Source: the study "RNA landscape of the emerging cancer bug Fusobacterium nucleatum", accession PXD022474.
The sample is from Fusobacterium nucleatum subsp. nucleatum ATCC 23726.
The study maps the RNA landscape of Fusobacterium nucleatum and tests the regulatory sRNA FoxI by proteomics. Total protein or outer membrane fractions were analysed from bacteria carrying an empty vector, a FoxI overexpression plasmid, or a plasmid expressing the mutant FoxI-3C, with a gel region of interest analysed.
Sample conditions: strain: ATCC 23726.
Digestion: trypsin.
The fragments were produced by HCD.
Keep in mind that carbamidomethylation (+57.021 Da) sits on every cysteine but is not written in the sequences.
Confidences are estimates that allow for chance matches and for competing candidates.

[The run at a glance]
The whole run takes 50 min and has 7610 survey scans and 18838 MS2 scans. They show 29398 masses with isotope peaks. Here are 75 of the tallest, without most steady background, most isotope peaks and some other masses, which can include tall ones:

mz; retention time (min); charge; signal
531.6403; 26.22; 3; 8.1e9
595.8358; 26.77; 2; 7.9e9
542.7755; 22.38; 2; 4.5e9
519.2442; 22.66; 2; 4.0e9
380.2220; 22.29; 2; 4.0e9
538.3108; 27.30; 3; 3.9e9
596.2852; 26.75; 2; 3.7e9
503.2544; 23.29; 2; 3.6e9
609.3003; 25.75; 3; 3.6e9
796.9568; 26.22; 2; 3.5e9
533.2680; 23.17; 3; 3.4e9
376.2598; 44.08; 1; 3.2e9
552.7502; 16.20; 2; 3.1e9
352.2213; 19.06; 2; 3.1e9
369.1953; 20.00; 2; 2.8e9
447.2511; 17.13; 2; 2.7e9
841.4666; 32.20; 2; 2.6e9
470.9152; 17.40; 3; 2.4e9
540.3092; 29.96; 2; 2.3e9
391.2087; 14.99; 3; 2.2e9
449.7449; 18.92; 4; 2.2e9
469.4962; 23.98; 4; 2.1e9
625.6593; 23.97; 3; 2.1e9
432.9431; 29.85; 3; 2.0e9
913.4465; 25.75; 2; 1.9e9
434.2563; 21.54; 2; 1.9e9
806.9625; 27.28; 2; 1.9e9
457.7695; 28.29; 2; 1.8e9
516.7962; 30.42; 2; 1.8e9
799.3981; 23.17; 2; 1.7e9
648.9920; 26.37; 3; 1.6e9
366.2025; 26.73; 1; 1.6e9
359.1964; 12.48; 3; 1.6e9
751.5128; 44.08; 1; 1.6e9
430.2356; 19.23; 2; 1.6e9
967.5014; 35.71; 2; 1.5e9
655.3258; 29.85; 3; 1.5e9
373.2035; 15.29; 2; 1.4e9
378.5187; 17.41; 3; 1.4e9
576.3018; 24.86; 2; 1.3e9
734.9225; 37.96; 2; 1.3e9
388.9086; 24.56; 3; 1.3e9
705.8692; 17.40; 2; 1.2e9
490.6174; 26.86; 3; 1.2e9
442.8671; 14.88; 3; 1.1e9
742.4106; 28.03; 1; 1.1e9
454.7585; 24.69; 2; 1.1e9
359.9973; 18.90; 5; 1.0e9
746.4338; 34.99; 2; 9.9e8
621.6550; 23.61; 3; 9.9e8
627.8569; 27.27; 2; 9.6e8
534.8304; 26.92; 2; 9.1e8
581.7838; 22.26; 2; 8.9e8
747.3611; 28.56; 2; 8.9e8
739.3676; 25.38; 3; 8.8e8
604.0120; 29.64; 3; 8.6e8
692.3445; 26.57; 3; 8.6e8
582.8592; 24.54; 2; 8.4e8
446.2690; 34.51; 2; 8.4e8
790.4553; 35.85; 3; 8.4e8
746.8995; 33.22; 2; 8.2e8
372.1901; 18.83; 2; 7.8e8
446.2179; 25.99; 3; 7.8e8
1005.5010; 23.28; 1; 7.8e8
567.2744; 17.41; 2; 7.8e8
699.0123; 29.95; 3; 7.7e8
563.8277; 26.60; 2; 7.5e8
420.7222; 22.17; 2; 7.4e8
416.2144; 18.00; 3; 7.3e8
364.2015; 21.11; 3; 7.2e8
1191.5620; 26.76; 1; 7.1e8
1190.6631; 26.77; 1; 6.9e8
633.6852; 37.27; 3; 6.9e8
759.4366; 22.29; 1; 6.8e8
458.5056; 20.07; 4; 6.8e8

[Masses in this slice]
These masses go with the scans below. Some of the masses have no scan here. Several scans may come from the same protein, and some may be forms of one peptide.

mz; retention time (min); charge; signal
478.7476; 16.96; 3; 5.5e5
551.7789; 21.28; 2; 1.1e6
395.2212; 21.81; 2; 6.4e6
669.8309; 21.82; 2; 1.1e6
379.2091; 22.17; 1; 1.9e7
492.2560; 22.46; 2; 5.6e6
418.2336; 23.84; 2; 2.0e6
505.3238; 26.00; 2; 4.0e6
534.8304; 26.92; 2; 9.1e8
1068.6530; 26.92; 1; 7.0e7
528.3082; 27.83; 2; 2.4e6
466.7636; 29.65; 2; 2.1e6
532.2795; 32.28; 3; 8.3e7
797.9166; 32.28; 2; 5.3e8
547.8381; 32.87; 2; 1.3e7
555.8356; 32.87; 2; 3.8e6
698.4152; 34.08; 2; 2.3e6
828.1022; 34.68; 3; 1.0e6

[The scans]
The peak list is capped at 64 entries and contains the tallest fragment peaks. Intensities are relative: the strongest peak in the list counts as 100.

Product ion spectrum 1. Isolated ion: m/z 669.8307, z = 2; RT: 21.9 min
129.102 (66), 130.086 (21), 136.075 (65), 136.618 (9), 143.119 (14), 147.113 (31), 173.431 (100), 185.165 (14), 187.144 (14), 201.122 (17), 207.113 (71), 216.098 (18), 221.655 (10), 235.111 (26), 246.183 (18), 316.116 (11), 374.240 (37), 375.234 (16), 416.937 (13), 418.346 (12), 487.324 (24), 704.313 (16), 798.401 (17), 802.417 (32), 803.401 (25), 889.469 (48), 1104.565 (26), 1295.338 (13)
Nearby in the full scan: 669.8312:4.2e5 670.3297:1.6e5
Proposed peptide: AYSQSGEELQVK
Confidence: 99%
Fragment annotation: 129.102 [y1-H2O]; 130.086 [y1-NH3]; 136.075 [imm. Y]; 147.113 [y1]; 207.113 [a2]; 216.098 [int SQ]; 235.111 [b2]; 246.183 [y2]; 316.116 [int GEE]; 374.240 [y3]; 487.324 [y4]; 802.417 [y7]; 889.469 [y8]; 1104.565 [y10]

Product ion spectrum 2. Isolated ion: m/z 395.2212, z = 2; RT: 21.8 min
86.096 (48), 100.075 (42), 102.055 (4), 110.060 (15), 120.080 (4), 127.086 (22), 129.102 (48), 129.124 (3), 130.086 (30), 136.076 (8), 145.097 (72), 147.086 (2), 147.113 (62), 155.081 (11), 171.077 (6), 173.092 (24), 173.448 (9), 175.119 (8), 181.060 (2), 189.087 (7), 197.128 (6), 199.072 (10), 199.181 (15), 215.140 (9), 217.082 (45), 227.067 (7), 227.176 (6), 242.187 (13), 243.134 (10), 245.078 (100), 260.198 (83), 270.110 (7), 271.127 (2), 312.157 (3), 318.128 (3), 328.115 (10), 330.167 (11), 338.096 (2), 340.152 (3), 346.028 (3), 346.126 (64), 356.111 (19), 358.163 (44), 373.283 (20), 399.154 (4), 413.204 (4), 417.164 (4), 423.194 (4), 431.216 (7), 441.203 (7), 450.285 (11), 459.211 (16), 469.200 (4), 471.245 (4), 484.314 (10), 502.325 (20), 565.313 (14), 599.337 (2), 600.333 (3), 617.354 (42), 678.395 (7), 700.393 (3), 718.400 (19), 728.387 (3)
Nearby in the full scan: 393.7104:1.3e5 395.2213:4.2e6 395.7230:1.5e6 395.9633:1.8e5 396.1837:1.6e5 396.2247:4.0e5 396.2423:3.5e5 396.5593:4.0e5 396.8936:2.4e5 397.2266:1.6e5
Proposed peptide: ATDEILK
Confidence: 99%
Fragment annotation: 86.096 [imm. L/I]; 102.055 [imm. E]; 129.102 [y1-H2O]; 130.086 [y1-NH3]; 145.097 [a2]; 147.113 [y1]; 155.081 [b2-H2O]; 173.092 [b2]; 189.087 [int TD-CO]; 199.072 [int TD-H2O]; 199.181 [int IL-CO]; 215.140 [int EI-CO]; 217.082 [int TD]; 227.067 [int DE-H2O]; 227.176 [int IL]; 242.187 [y2-H2O]; 243.134 [int EI]; 245.078 [int DE]; 260.198 [y2]; 270.110 [b3-H2O]; 328.115 [int TDE-H2O]; 340.152 [int DEI-H2O]; 346.126 [int TDE]; 358.163 [int DEI]; 373.283 [y3]; 399.154 [b4-H2O]; 417.164 [b4]; 459.211 [int TDEI]; 471.245 [int DEIL]; 484.314 [y4-H2O]; 502.325 [y4]; 599.337 [y5-H2O]; 600.333 [y5-NH3]; 617.354 [y5]; 700.393 [y6-H2O]; 718.400 [y6]

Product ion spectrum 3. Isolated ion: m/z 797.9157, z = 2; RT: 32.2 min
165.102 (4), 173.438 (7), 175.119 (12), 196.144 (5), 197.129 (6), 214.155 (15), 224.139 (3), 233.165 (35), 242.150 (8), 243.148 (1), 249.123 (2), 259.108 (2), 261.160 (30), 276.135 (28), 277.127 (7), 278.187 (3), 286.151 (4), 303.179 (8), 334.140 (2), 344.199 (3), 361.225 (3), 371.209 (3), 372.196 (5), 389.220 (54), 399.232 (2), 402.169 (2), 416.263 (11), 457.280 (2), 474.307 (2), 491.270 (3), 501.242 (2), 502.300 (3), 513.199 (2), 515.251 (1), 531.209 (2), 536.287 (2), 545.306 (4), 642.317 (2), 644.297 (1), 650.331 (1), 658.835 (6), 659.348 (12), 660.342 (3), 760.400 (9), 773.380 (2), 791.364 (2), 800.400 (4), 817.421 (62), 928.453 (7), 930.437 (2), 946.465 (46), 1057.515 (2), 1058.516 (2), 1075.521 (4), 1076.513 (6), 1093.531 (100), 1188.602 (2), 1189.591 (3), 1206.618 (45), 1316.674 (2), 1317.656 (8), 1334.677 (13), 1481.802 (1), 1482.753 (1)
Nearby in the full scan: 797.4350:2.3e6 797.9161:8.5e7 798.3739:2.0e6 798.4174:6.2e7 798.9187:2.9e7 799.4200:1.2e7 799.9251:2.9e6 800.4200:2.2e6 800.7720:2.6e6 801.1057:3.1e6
Proposed peptide: IFQIFEGTNEIQR
Confidence: 99%
Fragment annotation: 175.119 [y1]; 214.155 [int QI-CO]; 233.165 [a2]; 242.150 [int QI]; 243.148 [b2-H2O]; 261.160 [b2]; 276.135 [int FQ]; 286.151 [y2-NH3]; 303.179 [y2]; 334.140 [int FEG]; 361.225 [a3]; 371.209 [b3-H2O]; 372.196 [b3-NH3]; 389.220 [b3]; 399.232 [y3-NH3]; 416.263 [y3]; 474.307 [a4]; 502.300 [b4]; 536.287 [int FQIF]; 545.306 [y4]; 642.317 [y5-NH3]; 658.835 [y11-H2O(2+)]; 659.348 [y5]; 760.400 [y6]; 800.400 [y7-NH3]; 817.421 [y7]; 928.453 [y8-H2O]; 946.465 [y8]; 1075.521 [y9-H2O]; 1076.513 [y9-NH3]; 1093.531 [y9]; 1188.602 [y10-H2O]; 1189.591 [y10-NH3]; 1206.618 [y10]; 1316.674 [y11-H2O]; 1317.656 [y11-NH3]; 1334.677 [y11]

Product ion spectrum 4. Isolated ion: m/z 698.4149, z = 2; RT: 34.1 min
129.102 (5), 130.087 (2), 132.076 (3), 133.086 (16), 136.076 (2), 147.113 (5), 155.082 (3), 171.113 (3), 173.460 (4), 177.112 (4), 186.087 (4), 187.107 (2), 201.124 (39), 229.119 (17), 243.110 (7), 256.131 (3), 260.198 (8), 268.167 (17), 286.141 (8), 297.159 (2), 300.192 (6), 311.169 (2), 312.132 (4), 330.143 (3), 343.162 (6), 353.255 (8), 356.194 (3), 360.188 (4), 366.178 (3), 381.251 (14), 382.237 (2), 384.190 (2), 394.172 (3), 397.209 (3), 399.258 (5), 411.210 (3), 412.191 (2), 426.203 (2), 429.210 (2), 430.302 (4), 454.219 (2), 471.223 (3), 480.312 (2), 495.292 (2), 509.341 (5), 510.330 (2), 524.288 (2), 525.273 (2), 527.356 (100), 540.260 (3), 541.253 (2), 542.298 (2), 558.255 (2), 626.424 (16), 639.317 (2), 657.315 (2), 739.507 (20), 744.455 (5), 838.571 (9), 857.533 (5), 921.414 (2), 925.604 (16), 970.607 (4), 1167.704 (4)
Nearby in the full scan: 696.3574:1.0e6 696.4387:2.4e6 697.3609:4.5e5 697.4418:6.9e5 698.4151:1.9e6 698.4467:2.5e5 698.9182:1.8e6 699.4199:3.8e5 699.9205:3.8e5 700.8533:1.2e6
Proposed peptide: DLGGQSVLVPGLLK
Confidence: 99%
Fragment annotation: 129.102 [y1-H2O]; 130.087 [y1-NH3]; 147.113 [y1]; 155.082 [int PG]; 171.113 [int LG]; 186.087 [int GQ]; 187.107 [int SV]; 201.124 [a2]; 229.119 [b2]; 243.110 [int GGQ]; 260.198 [y2]; 268.167 [int PGL]; 286.141 [b3]; 300.192 [int SVL]; 330.143 [int GGQS]; 343.162 [b4]; 356.194 [int LGGQ]; 381.251 [int PGLL]; 399.258 [int SVLV]; 430.302 [y4]; 471.223 [b5]; 510.330 [y5-NH3]; 527.356 [y5]; 558.255 [b6]; 626.424 [y6]; 639.317 [b7-H2O]; 657.315 [b7]; 739.507 [y7]; 838.571 [y8]; 925.604 [y9]; 1167.704 [y12]

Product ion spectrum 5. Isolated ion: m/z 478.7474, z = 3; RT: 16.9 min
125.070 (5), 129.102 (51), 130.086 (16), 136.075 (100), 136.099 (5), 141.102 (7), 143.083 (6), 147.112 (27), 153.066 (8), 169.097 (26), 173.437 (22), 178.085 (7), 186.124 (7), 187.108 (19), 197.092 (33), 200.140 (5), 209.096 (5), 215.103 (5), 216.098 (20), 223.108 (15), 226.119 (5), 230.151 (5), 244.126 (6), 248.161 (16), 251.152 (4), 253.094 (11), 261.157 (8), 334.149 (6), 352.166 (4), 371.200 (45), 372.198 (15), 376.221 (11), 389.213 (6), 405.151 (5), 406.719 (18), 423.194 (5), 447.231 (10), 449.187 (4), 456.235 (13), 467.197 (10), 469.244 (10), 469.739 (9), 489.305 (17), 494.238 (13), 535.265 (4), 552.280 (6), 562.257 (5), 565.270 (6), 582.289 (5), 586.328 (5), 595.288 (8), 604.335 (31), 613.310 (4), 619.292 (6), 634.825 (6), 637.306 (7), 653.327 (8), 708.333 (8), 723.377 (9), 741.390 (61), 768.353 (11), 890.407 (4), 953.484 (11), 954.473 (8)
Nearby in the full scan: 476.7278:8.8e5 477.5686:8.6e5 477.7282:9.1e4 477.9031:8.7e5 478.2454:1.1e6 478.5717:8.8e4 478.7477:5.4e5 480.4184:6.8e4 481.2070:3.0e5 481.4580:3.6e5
Proposed peptide: not identified

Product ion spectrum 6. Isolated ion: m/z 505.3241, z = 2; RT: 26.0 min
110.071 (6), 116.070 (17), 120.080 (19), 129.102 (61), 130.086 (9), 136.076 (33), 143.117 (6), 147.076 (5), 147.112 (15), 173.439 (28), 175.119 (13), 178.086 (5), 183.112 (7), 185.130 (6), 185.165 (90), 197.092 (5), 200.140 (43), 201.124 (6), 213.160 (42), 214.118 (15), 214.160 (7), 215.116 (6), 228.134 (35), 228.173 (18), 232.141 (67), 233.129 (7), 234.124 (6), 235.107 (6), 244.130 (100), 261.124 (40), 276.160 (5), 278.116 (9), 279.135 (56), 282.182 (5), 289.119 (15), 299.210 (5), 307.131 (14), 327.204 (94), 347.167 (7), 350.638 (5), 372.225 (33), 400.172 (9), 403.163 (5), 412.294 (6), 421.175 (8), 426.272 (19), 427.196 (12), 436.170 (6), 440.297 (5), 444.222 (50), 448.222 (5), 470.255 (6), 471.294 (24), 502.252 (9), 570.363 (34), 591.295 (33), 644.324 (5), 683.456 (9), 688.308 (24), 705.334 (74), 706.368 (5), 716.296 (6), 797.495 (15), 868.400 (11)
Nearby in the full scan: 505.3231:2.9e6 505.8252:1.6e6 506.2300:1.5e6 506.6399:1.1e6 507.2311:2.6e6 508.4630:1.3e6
Proposed peptide: IVNIVVKPQ
Confidence: 99%
Fragment annotation: 147.076 [y1]; 185.165 [a2]; 213.160 [b2]; 244.130 [y2]; 299.210 [a3]; 327.204 [b3]; 372.225 [y3]; 426.272 [int VNIV]; 471.294 [y4]; 570.363 [y5]; 797.495 [y7]

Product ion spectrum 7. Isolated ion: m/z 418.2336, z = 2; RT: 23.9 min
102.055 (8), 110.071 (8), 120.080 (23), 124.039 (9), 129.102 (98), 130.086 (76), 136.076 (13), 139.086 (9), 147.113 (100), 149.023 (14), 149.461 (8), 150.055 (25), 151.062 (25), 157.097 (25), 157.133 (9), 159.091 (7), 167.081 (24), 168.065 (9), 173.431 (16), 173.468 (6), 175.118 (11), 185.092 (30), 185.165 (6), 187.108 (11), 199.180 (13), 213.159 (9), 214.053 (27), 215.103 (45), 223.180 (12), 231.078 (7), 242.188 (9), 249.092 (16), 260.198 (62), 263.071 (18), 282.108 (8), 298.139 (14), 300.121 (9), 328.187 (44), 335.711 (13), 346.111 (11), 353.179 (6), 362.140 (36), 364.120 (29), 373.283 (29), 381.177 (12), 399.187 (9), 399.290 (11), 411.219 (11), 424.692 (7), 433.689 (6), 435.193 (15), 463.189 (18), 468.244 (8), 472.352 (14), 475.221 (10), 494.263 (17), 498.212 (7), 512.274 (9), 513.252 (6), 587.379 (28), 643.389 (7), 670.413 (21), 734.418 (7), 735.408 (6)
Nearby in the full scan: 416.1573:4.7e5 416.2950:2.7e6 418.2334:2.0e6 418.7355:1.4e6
Proposed peptide: TM[+15.9949]DVLLK
Confidence: 99%
Fragment annotation: 129.102 [y1-H2O]; 130.086 [y1-NH3]; 147.113 [y1]; 185.092 [b2-CH4SO]; 231.078 [b2-H2O]; 242.188 [y2-H2O]; 249.092 [b2]; 260.198 [y2]; 300.121 [b3-CH4SO]; 328.187 [int DVL]; 346.111 [b3-H2O]; 362.140 [int M[+15.9949]DV]; 364.120 [b3]; 373.283 [y3]; 399.187 [b4-CH4SO]; 435.193 [a4]; 463.189 [b4]; 472.352 [y4]; 512.274 [b5-CH4SO]; 587.379 [y5]; 670.413 [y6-CH4SO]; 734.418 [y6]

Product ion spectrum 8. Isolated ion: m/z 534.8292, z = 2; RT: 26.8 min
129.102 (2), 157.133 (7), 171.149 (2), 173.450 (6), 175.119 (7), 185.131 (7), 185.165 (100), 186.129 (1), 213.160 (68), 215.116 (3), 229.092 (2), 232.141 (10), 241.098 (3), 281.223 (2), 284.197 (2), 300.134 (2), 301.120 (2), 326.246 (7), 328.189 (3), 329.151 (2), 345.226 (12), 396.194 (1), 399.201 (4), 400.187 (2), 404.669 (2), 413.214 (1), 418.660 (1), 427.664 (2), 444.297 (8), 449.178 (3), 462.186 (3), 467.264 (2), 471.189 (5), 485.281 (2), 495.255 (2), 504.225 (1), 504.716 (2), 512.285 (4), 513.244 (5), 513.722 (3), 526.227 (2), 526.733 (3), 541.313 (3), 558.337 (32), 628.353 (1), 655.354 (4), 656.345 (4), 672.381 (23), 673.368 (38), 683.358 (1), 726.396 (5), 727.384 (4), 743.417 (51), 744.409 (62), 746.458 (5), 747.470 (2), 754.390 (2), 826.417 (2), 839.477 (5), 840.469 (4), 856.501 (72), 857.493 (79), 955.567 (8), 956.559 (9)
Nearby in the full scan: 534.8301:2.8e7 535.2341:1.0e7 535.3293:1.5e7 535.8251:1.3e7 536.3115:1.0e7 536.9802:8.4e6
Proposed peptide: IVIANNVIGR
Confidence: 99%
Fragment annotation: 157.133 [int IA-CO]; 175.119 [y1]; 185.131 [int IA]; 185.165 [a2]; 213.160 [b2]; 215.116 [y2-NH3]; 229.092 [int NN]; 232.141 [y2]; 284.197 [int VIA]; 326.246 [b3]; 345.226 [y3]; 399.201 [int ANNV]; 413.214 [int IANN]; 444.297 [y4]; 541.313 [y5-NH3]; 558.337 [y5]; 655.354 [y6-NH3]; 672.381 [y6]; 726.396 [y7-NH3]; 743.417 [y7]; 839.477 [y8-NH3]; 856.501 [y8]; 955.567 [y9]

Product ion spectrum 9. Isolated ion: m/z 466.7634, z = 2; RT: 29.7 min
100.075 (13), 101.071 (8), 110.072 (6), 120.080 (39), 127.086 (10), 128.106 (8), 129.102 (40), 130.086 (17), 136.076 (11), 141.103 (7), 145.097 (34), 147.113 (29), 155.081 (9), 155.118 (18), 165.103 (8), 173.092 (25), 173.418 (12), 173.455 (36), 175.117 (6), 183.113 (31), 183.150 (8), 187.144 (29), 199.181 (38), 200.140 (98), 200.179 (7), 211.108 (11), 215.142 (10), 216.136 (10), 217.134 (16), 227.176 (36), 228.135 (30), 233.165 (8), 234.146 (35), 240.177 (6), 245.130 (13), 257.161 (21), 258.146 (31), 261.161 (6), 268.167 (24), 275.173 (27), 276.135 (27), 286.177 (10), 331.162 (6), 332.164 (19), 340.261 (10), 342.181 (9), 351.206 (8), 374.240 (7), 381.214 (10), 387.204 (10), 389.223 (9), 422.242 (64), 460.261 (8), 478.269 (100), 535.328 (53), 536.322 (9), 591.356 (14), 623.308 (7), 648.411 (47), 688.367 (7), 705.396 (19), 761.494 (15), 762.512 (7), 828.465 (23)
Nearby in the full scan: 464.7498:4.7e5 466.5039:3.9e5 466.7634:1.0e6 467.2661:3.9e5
Proposed peptide: NLNLPFSK
Confidence: 50%
Lower-ranked matches: NINLPFSK (confidence 50%)
Fragment annotation (top candidate): 120.080 [imm. F]; 129.102 [y1-H2O]; 130.086 [y1-NH3]; 147.113 [y1]; 200.140 [a2]; 211.108 [b2-NH3]; 216.136 [y2-H2O]; 228.135 [b2]; 234.146 [y2]; 332.164 [int PFS]; 342.181 [b3]; 381.214 [y3]; 460.261 [y4-H2O]; 478.269 [y4]; 591.356 [y5]; 688.367 [y6-NH3]; 705.396 [y6]

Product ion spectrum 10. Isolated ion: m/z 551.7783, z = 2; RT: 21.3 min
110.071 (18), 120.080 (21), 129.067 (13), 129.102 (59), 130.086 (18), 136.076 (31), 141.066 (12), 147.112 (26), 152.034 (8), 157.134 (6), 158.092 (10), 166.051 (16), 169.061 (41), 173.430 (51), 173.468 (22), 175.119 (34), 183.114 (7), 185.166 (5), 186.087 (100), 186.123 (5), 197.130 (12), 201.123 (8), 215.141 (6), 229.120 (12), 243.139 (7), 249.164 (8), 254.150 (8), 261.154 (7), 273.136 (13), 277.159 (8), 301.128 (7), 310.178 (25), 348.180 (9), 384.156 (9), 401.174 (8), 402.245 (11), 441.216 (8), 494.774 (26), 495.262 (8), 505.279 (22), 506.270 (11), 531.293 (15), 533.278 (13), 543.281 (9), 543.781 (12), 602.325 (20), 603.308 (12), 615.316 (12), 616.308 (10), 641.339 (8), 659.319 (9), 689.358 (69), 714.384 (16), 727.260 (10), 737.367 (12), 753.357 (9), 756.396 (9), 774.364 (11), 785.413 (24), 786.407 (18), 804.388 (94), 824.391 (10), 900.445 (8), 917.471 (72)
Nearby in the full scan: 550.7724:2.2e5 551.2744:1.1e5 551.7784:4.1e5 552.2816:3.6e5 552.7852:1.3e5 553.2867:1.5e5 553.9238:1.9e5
Proposed peptide: GQIDSAENLR
Confidence: 99%
Fragment annotation: 158.092 [a2]; 169.061 [b2-NH3]; 175.119 [y1]; 186.087 [b2]; 402.245 [y3]; 531.293 [y4]; 602.325 [y5]; 689.358 [y6]; 804.388 [y7]; 900.445 [y8-NH3]; 917.471 [y8]

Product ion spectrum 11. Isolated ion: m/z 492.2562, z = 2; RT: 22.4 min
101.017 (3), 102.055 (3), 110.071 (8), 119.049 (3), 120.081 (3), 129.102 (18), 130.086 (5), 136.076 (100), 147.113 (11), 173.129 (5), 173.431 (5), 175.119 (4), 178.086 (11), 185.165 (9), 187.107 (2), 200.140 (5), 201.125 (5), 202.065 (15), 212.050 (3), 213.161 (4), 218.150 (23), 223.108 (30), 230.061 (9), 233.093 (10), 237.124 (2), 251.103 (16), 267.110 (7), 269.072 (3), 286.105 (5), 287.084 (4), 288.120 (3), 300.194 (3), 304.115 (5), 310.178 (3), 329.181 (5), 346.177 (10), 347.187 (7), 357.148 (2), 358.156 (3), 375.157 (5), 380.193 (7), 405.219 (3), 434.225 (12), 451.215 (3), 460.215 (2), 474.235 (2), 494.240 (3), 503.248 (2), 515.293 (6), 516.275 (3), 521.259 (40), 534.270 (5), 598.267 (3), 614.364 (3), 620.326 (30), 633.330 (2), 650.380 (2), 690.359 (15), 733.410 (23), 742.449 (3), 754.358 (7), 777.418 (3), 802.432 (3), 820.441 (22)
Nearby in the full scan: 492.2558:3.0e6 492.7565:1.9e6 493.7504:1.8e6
Proposed peptide: YSLVSSEAK
Confidence: 99%
Fragment annotation: 102.055 [imm. E]; 129.102 [y1-H2O]; 130.086 [y1-NH3]; 136.076 [imm. Y]; 147.113 [y1]; 185.165 [int LV-CO]; 187.107 [int VS]; 200.140 [y2-H2O]; 201.125 [y2-NH3]; 213.161 [int LV]; 218.150 [y2]; 223.108 [a2]; 233.093 [b2-H2O]; 251.103 [b2]; 286.105 [int SSE-H2O]; 288.120 [int SEA]; 300.194 [int SLV]; 304.115 [int SSE]; 329.181 [y3-H2O]; 346.177 [b3-H2O]; 434.225 [y4]; 503.248 [y5-H2O]; 521.259 [y5]; 620.326 [y6]; 733.410 [y7]; 802.432 [y8-H2O]; 820.441 [y8]

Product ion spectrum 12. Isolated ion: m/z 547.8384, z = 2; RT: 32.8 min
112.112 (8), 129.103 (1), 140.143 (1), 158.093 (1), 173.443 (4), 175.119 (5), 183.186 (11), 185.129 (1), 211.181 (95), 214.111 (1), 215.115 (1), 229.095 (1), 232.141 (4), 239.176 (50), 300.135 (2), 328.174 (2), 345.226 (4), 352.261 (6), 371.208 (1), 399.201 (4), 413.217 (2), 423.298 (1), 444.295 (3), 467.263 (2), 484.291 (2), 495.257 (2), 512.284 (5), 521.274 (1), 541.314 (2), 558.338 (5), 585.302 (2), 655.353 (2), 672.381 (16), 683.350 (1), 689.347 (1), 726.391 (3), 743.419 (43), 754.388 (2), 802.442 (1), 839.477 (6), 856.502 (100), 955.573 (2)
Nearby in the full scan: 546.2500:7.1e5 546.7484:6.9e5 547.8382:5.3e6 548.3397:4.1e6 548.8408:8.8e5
Against scan 8, this peptide measures about 26.02 Da heavier. Recurring here: scan 8's y2, y3, y4, y5, y6, y7, y8 and y9. Shifted by that mass: scan 8's b2 to 239.176, b3 to 352.261.
Proposed peptide: [+26.0157]-IVIANNVIGR
Confidence: 85%
Lower-ranked matches: anything else (confidence 15%)
Fragment annotation: 112.112 [a1]; 158.093 [y1-NH3]; 175.119 [y1]; 185.129 [int IA]; 211.181 [a2]; 215.115 [y2-NH3]; 229.095 [int NN]; 232.141 [y2]; 239.176 [b2]; 345.226 [y3]; 352.261 [b3]; 399.201 [int ANNV]; 413.217 [int IANN]; 423.298 [b4]; 444.295 [y4]; 541.314 [y5-NH3]; 558.338 [y5]; 655.353 [y6-NH3]; 672.381 [y6]; 726.391 [y7-NH3]; 743.419 [y7]; 839.477 [y8-NH3]; 856.502 [y8]; 955.573 [y9]

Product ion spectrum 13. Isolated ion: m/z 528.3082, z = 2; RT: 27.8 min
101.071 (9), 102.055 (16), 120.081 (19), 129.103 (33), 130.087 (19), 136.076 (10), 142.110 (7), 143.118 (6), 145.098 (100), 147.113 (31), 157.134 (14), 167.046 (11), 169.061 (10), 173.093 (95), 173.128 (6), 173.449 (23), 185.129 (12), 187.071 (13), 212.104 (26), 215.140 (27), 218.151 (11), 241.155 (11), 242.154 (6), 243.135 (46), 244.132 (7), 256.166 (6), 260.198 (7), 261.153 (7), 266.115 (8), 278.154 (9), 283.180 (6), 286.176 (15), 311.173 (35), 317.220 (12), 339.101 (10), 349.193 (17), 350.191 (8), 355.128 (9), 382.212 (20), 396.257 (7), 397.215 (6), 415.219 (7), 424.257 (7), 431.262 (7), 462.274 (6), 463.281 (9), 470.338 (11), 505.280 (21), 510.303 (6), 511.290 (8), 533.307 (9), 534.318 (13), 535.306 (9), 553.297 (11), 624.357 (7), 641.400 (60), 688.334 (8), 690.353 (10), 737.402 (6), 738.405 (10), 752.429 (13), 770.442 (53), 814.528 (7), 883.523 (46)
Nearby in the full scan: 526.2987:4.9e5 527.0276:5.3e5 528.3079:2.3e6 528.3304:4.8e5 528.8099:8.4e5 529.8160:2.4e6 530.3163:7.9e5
Proposed peptide: TALELPNVAK
Confidence: 99%
Fragment annotation: 102.055 [imm. E]; 129.103 [y1-H2O]; 130.087 [y1-NH3]; 145.098 [a2]; 147.113 [y1]; 157.134 [int AL-CO]; 173.093 [b2]; 185.129 [int AL]; 212.104 [int PN]; 215.140 [int LE-CO]; 218.151 [y2]; 243.135 [int LE]; 286.176 [b3]; 311.173 [int PNV]; 317.220 [y3]; 382.212 [int PNVA]; 415.219 [b4]; 424.257 [int LPNV]; 431.262 [y4]; 511.290 [y5-NH3]; 641.400 [y6]; 752.429 [y7-H2O]; 770.442 [y7]; 883.523 [y8]

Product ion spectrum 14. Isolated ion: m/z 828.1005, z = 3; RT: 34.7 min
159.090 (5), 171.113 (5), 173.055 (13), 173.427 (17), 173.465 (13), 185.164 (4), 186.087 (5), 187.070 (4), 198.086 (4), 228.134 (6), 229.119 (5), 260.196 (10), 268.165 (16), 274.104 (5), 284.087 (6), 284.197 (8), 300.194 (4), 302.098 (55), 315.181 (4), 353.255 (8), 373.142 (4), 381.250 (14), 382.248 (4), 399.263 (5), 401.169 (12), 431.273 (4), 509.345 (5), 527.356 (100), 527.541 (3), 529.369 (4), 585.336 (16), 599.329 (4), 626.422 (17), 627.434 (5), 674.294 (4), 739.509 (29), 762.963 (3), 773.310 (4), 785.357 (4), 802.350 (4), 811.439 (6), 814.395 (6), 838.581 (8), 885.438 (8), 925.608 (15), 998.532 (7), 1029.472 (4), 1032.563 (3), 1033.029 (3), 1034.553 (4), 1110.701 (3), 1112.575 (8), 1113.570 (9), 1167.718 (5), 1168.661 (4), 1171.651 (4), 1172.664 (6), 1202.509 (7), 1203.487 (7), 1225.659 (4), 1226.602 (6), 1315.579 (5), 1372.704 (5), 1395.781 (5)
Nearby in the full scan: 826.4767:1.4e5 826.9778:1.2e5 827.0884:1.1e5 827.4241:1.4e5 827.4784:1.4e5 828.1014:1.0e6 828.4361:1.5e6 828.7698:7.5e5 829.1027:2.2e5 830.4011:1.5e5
Compared with scan 4, this peptide measures about 1086.46 Da heavier. The peaks in common include scan 4's y2, y5, y6, y7, y8, y9 and y12. Moved by the same mass: that scan's b2 to 1315.579 (b11 here).
Proposed peptide: DGEVQDEWKDLGGQSVLVPGLLK
Confidence: 99%
Fragment annotation: 159.090 [imm. W]; 171.113 [int LG]; 173.055 [b2]; 186.087 [int GQ]; 187.070 [int GE]; 228.134 [int VQ]; 229.119 [int EV]; 260.196 [y2]; 268.165 [int PGL]; 274.104 [a3]; 284.087 [b3-H2O]; 284.197 [int GLL]; 300.194 [int SVL]; 302.098 [b3]; 315.181 [int WK]; 381.250 [int PGLL]; 399.263 [int SVLV]; 401.169 [b4]; 527.356 [y5]; 626.422 [y6]; 739.509 [y7]; 773.310 [b7]; 838.581 [y8]; 925.608 [y9]; 1032.563 [y19-H2O(2+)]; 1110.701 [y11]; 1167.718 [y12]; 1202.509 [b10]; 1315.579 [b11]

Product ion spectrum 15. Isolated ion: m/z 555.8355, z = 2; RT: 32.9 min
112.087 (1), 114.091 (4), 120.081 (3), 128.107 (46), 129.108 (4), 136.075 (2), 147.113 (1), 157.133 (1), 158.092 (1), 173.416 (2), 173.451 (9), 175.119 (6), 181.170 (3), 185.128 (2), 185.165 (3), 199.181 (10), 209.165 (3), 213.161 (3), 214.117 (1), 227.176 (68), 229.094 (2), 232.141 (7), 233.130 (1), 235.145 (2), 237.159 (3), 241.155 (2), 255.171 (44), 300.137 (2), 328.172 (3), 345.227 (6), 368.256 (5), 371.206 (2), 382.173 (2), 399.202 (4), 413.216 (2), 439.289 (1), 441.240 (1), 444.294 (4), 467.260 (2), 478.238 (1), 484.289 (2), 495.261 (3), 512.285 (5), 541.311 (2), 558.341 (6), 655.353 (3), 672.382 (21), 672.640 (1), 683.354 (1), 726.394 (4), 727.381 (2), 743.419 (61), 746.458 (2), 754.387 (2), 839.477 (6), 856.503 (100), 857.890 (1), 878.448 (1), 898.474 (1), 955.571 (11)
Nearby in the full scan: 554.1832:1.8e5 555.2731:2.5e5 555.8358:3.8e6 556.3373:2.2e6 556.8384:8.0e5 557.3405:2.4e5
Against scan 8, the neutral mass is about 42.01 Da heavier. Recurring here: that scan's y2, y3, y4, y5, y6, y7, y8 and y9. Moved by the same mass: that scan's b2 to 255.171, b3 to 368.256.
Proposed peptide: [+42.0106]-IVIANNVIGR
Confidence: 85%
Lower-ranked matches: anything else (confidence 15%)
Fragment annotation: 112.087 [imm. R-NH3]; 128.107 [a1]; 129.108 [a1 M+1]; 157.133 [int IA-CO]; 158.092 [y1-NH3]; 175.119 [y1]; 185.128 [int IA]; 185.165 [int VI-CO]; 213.161 [int VI]; 214.117 [int NV]; 227.176 [a2]; 229.094 [int NN]; 232.141 [y2]; 237.159 [b2-H2O]; 255.171 [b2]; 345.227 [y3]; 368.256 [b3]; 399.202 [int ANNV]; 413.216 [int IANN]; 439.289 [b4]; 444.294 [y4]; 541.311 [y5-NH3]; 558.341 [y5]; 655.353 [y6-NH3]; 672.382 [y6]; 726.394 [y7-NH3]; 743.419 [y7]; 839.477 [y8-NH3]; 856.503 [y8]; 955.571 [y9]

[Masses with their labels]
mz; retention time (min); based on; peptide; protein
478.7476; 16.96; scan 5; unknown; -
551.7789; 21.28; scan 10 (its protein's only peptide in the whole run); GQIDSAENLR; a variant or close relative of hutH2 (rests on one peptide)
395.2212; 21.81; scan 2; ATDEILK; ABC transporter, solute-binding protein (D5RA86)
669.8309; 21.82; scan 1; AYSQSGEELQVK; leuS
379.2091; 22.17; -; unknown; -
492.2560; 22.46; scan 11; YSLVSSEAK; ggt
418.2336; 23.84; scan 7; TM[+15.9949]DVLLK; ggt
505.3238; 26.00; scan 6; IVNIVVKPQ; leuS
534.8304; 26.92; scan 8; IVIANNVIGR; acdA
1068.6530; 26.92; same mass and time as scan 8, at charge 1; IVIANNVIGR; acdA
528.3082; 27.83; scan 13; TALELPNVAK; leuS
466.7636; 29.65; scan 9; NLNLPFSK (I or L uncertain); leuS
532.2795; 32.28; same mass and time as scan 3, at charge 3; IFQIFEGTNEIQR; acdA
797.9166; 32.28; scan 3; IFQIFEGTNEIQR; acdA
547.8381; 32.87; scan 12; [+26.0157]-IVIANNVIGR; acdA
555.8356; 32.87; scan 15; [+42.0106]-IVIANNVIGR; acdA
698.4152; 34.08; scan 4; DLGGQSVLVPGLLK; ggt
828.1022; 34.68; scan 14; DGEVQDEWKDLGGQSVLVPGLLK; ggt

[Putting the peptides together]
- Scans 1, 6, 9 and 13: 4 peptides of Leucine--tRNA ligase (leuS, D5REJ3). These scans cover residues 510-517, 597-608, 825-834 and 851-859 of its 859 residues.
- Scans 3, 8, 12 and 15: 2 peptides of Acyl-CoA dehydrogenase, C-terminal domain protein (acdA, D5REL3). These scans cover residues 356-378 of its 378 residues.
- Scans 4, 7, 11 and 14: 4 peptides of Glutathione hydrolase proenzyme (ggt, D5REB7). These scans cover residues 105-134 and 340-348 of its 570 residues.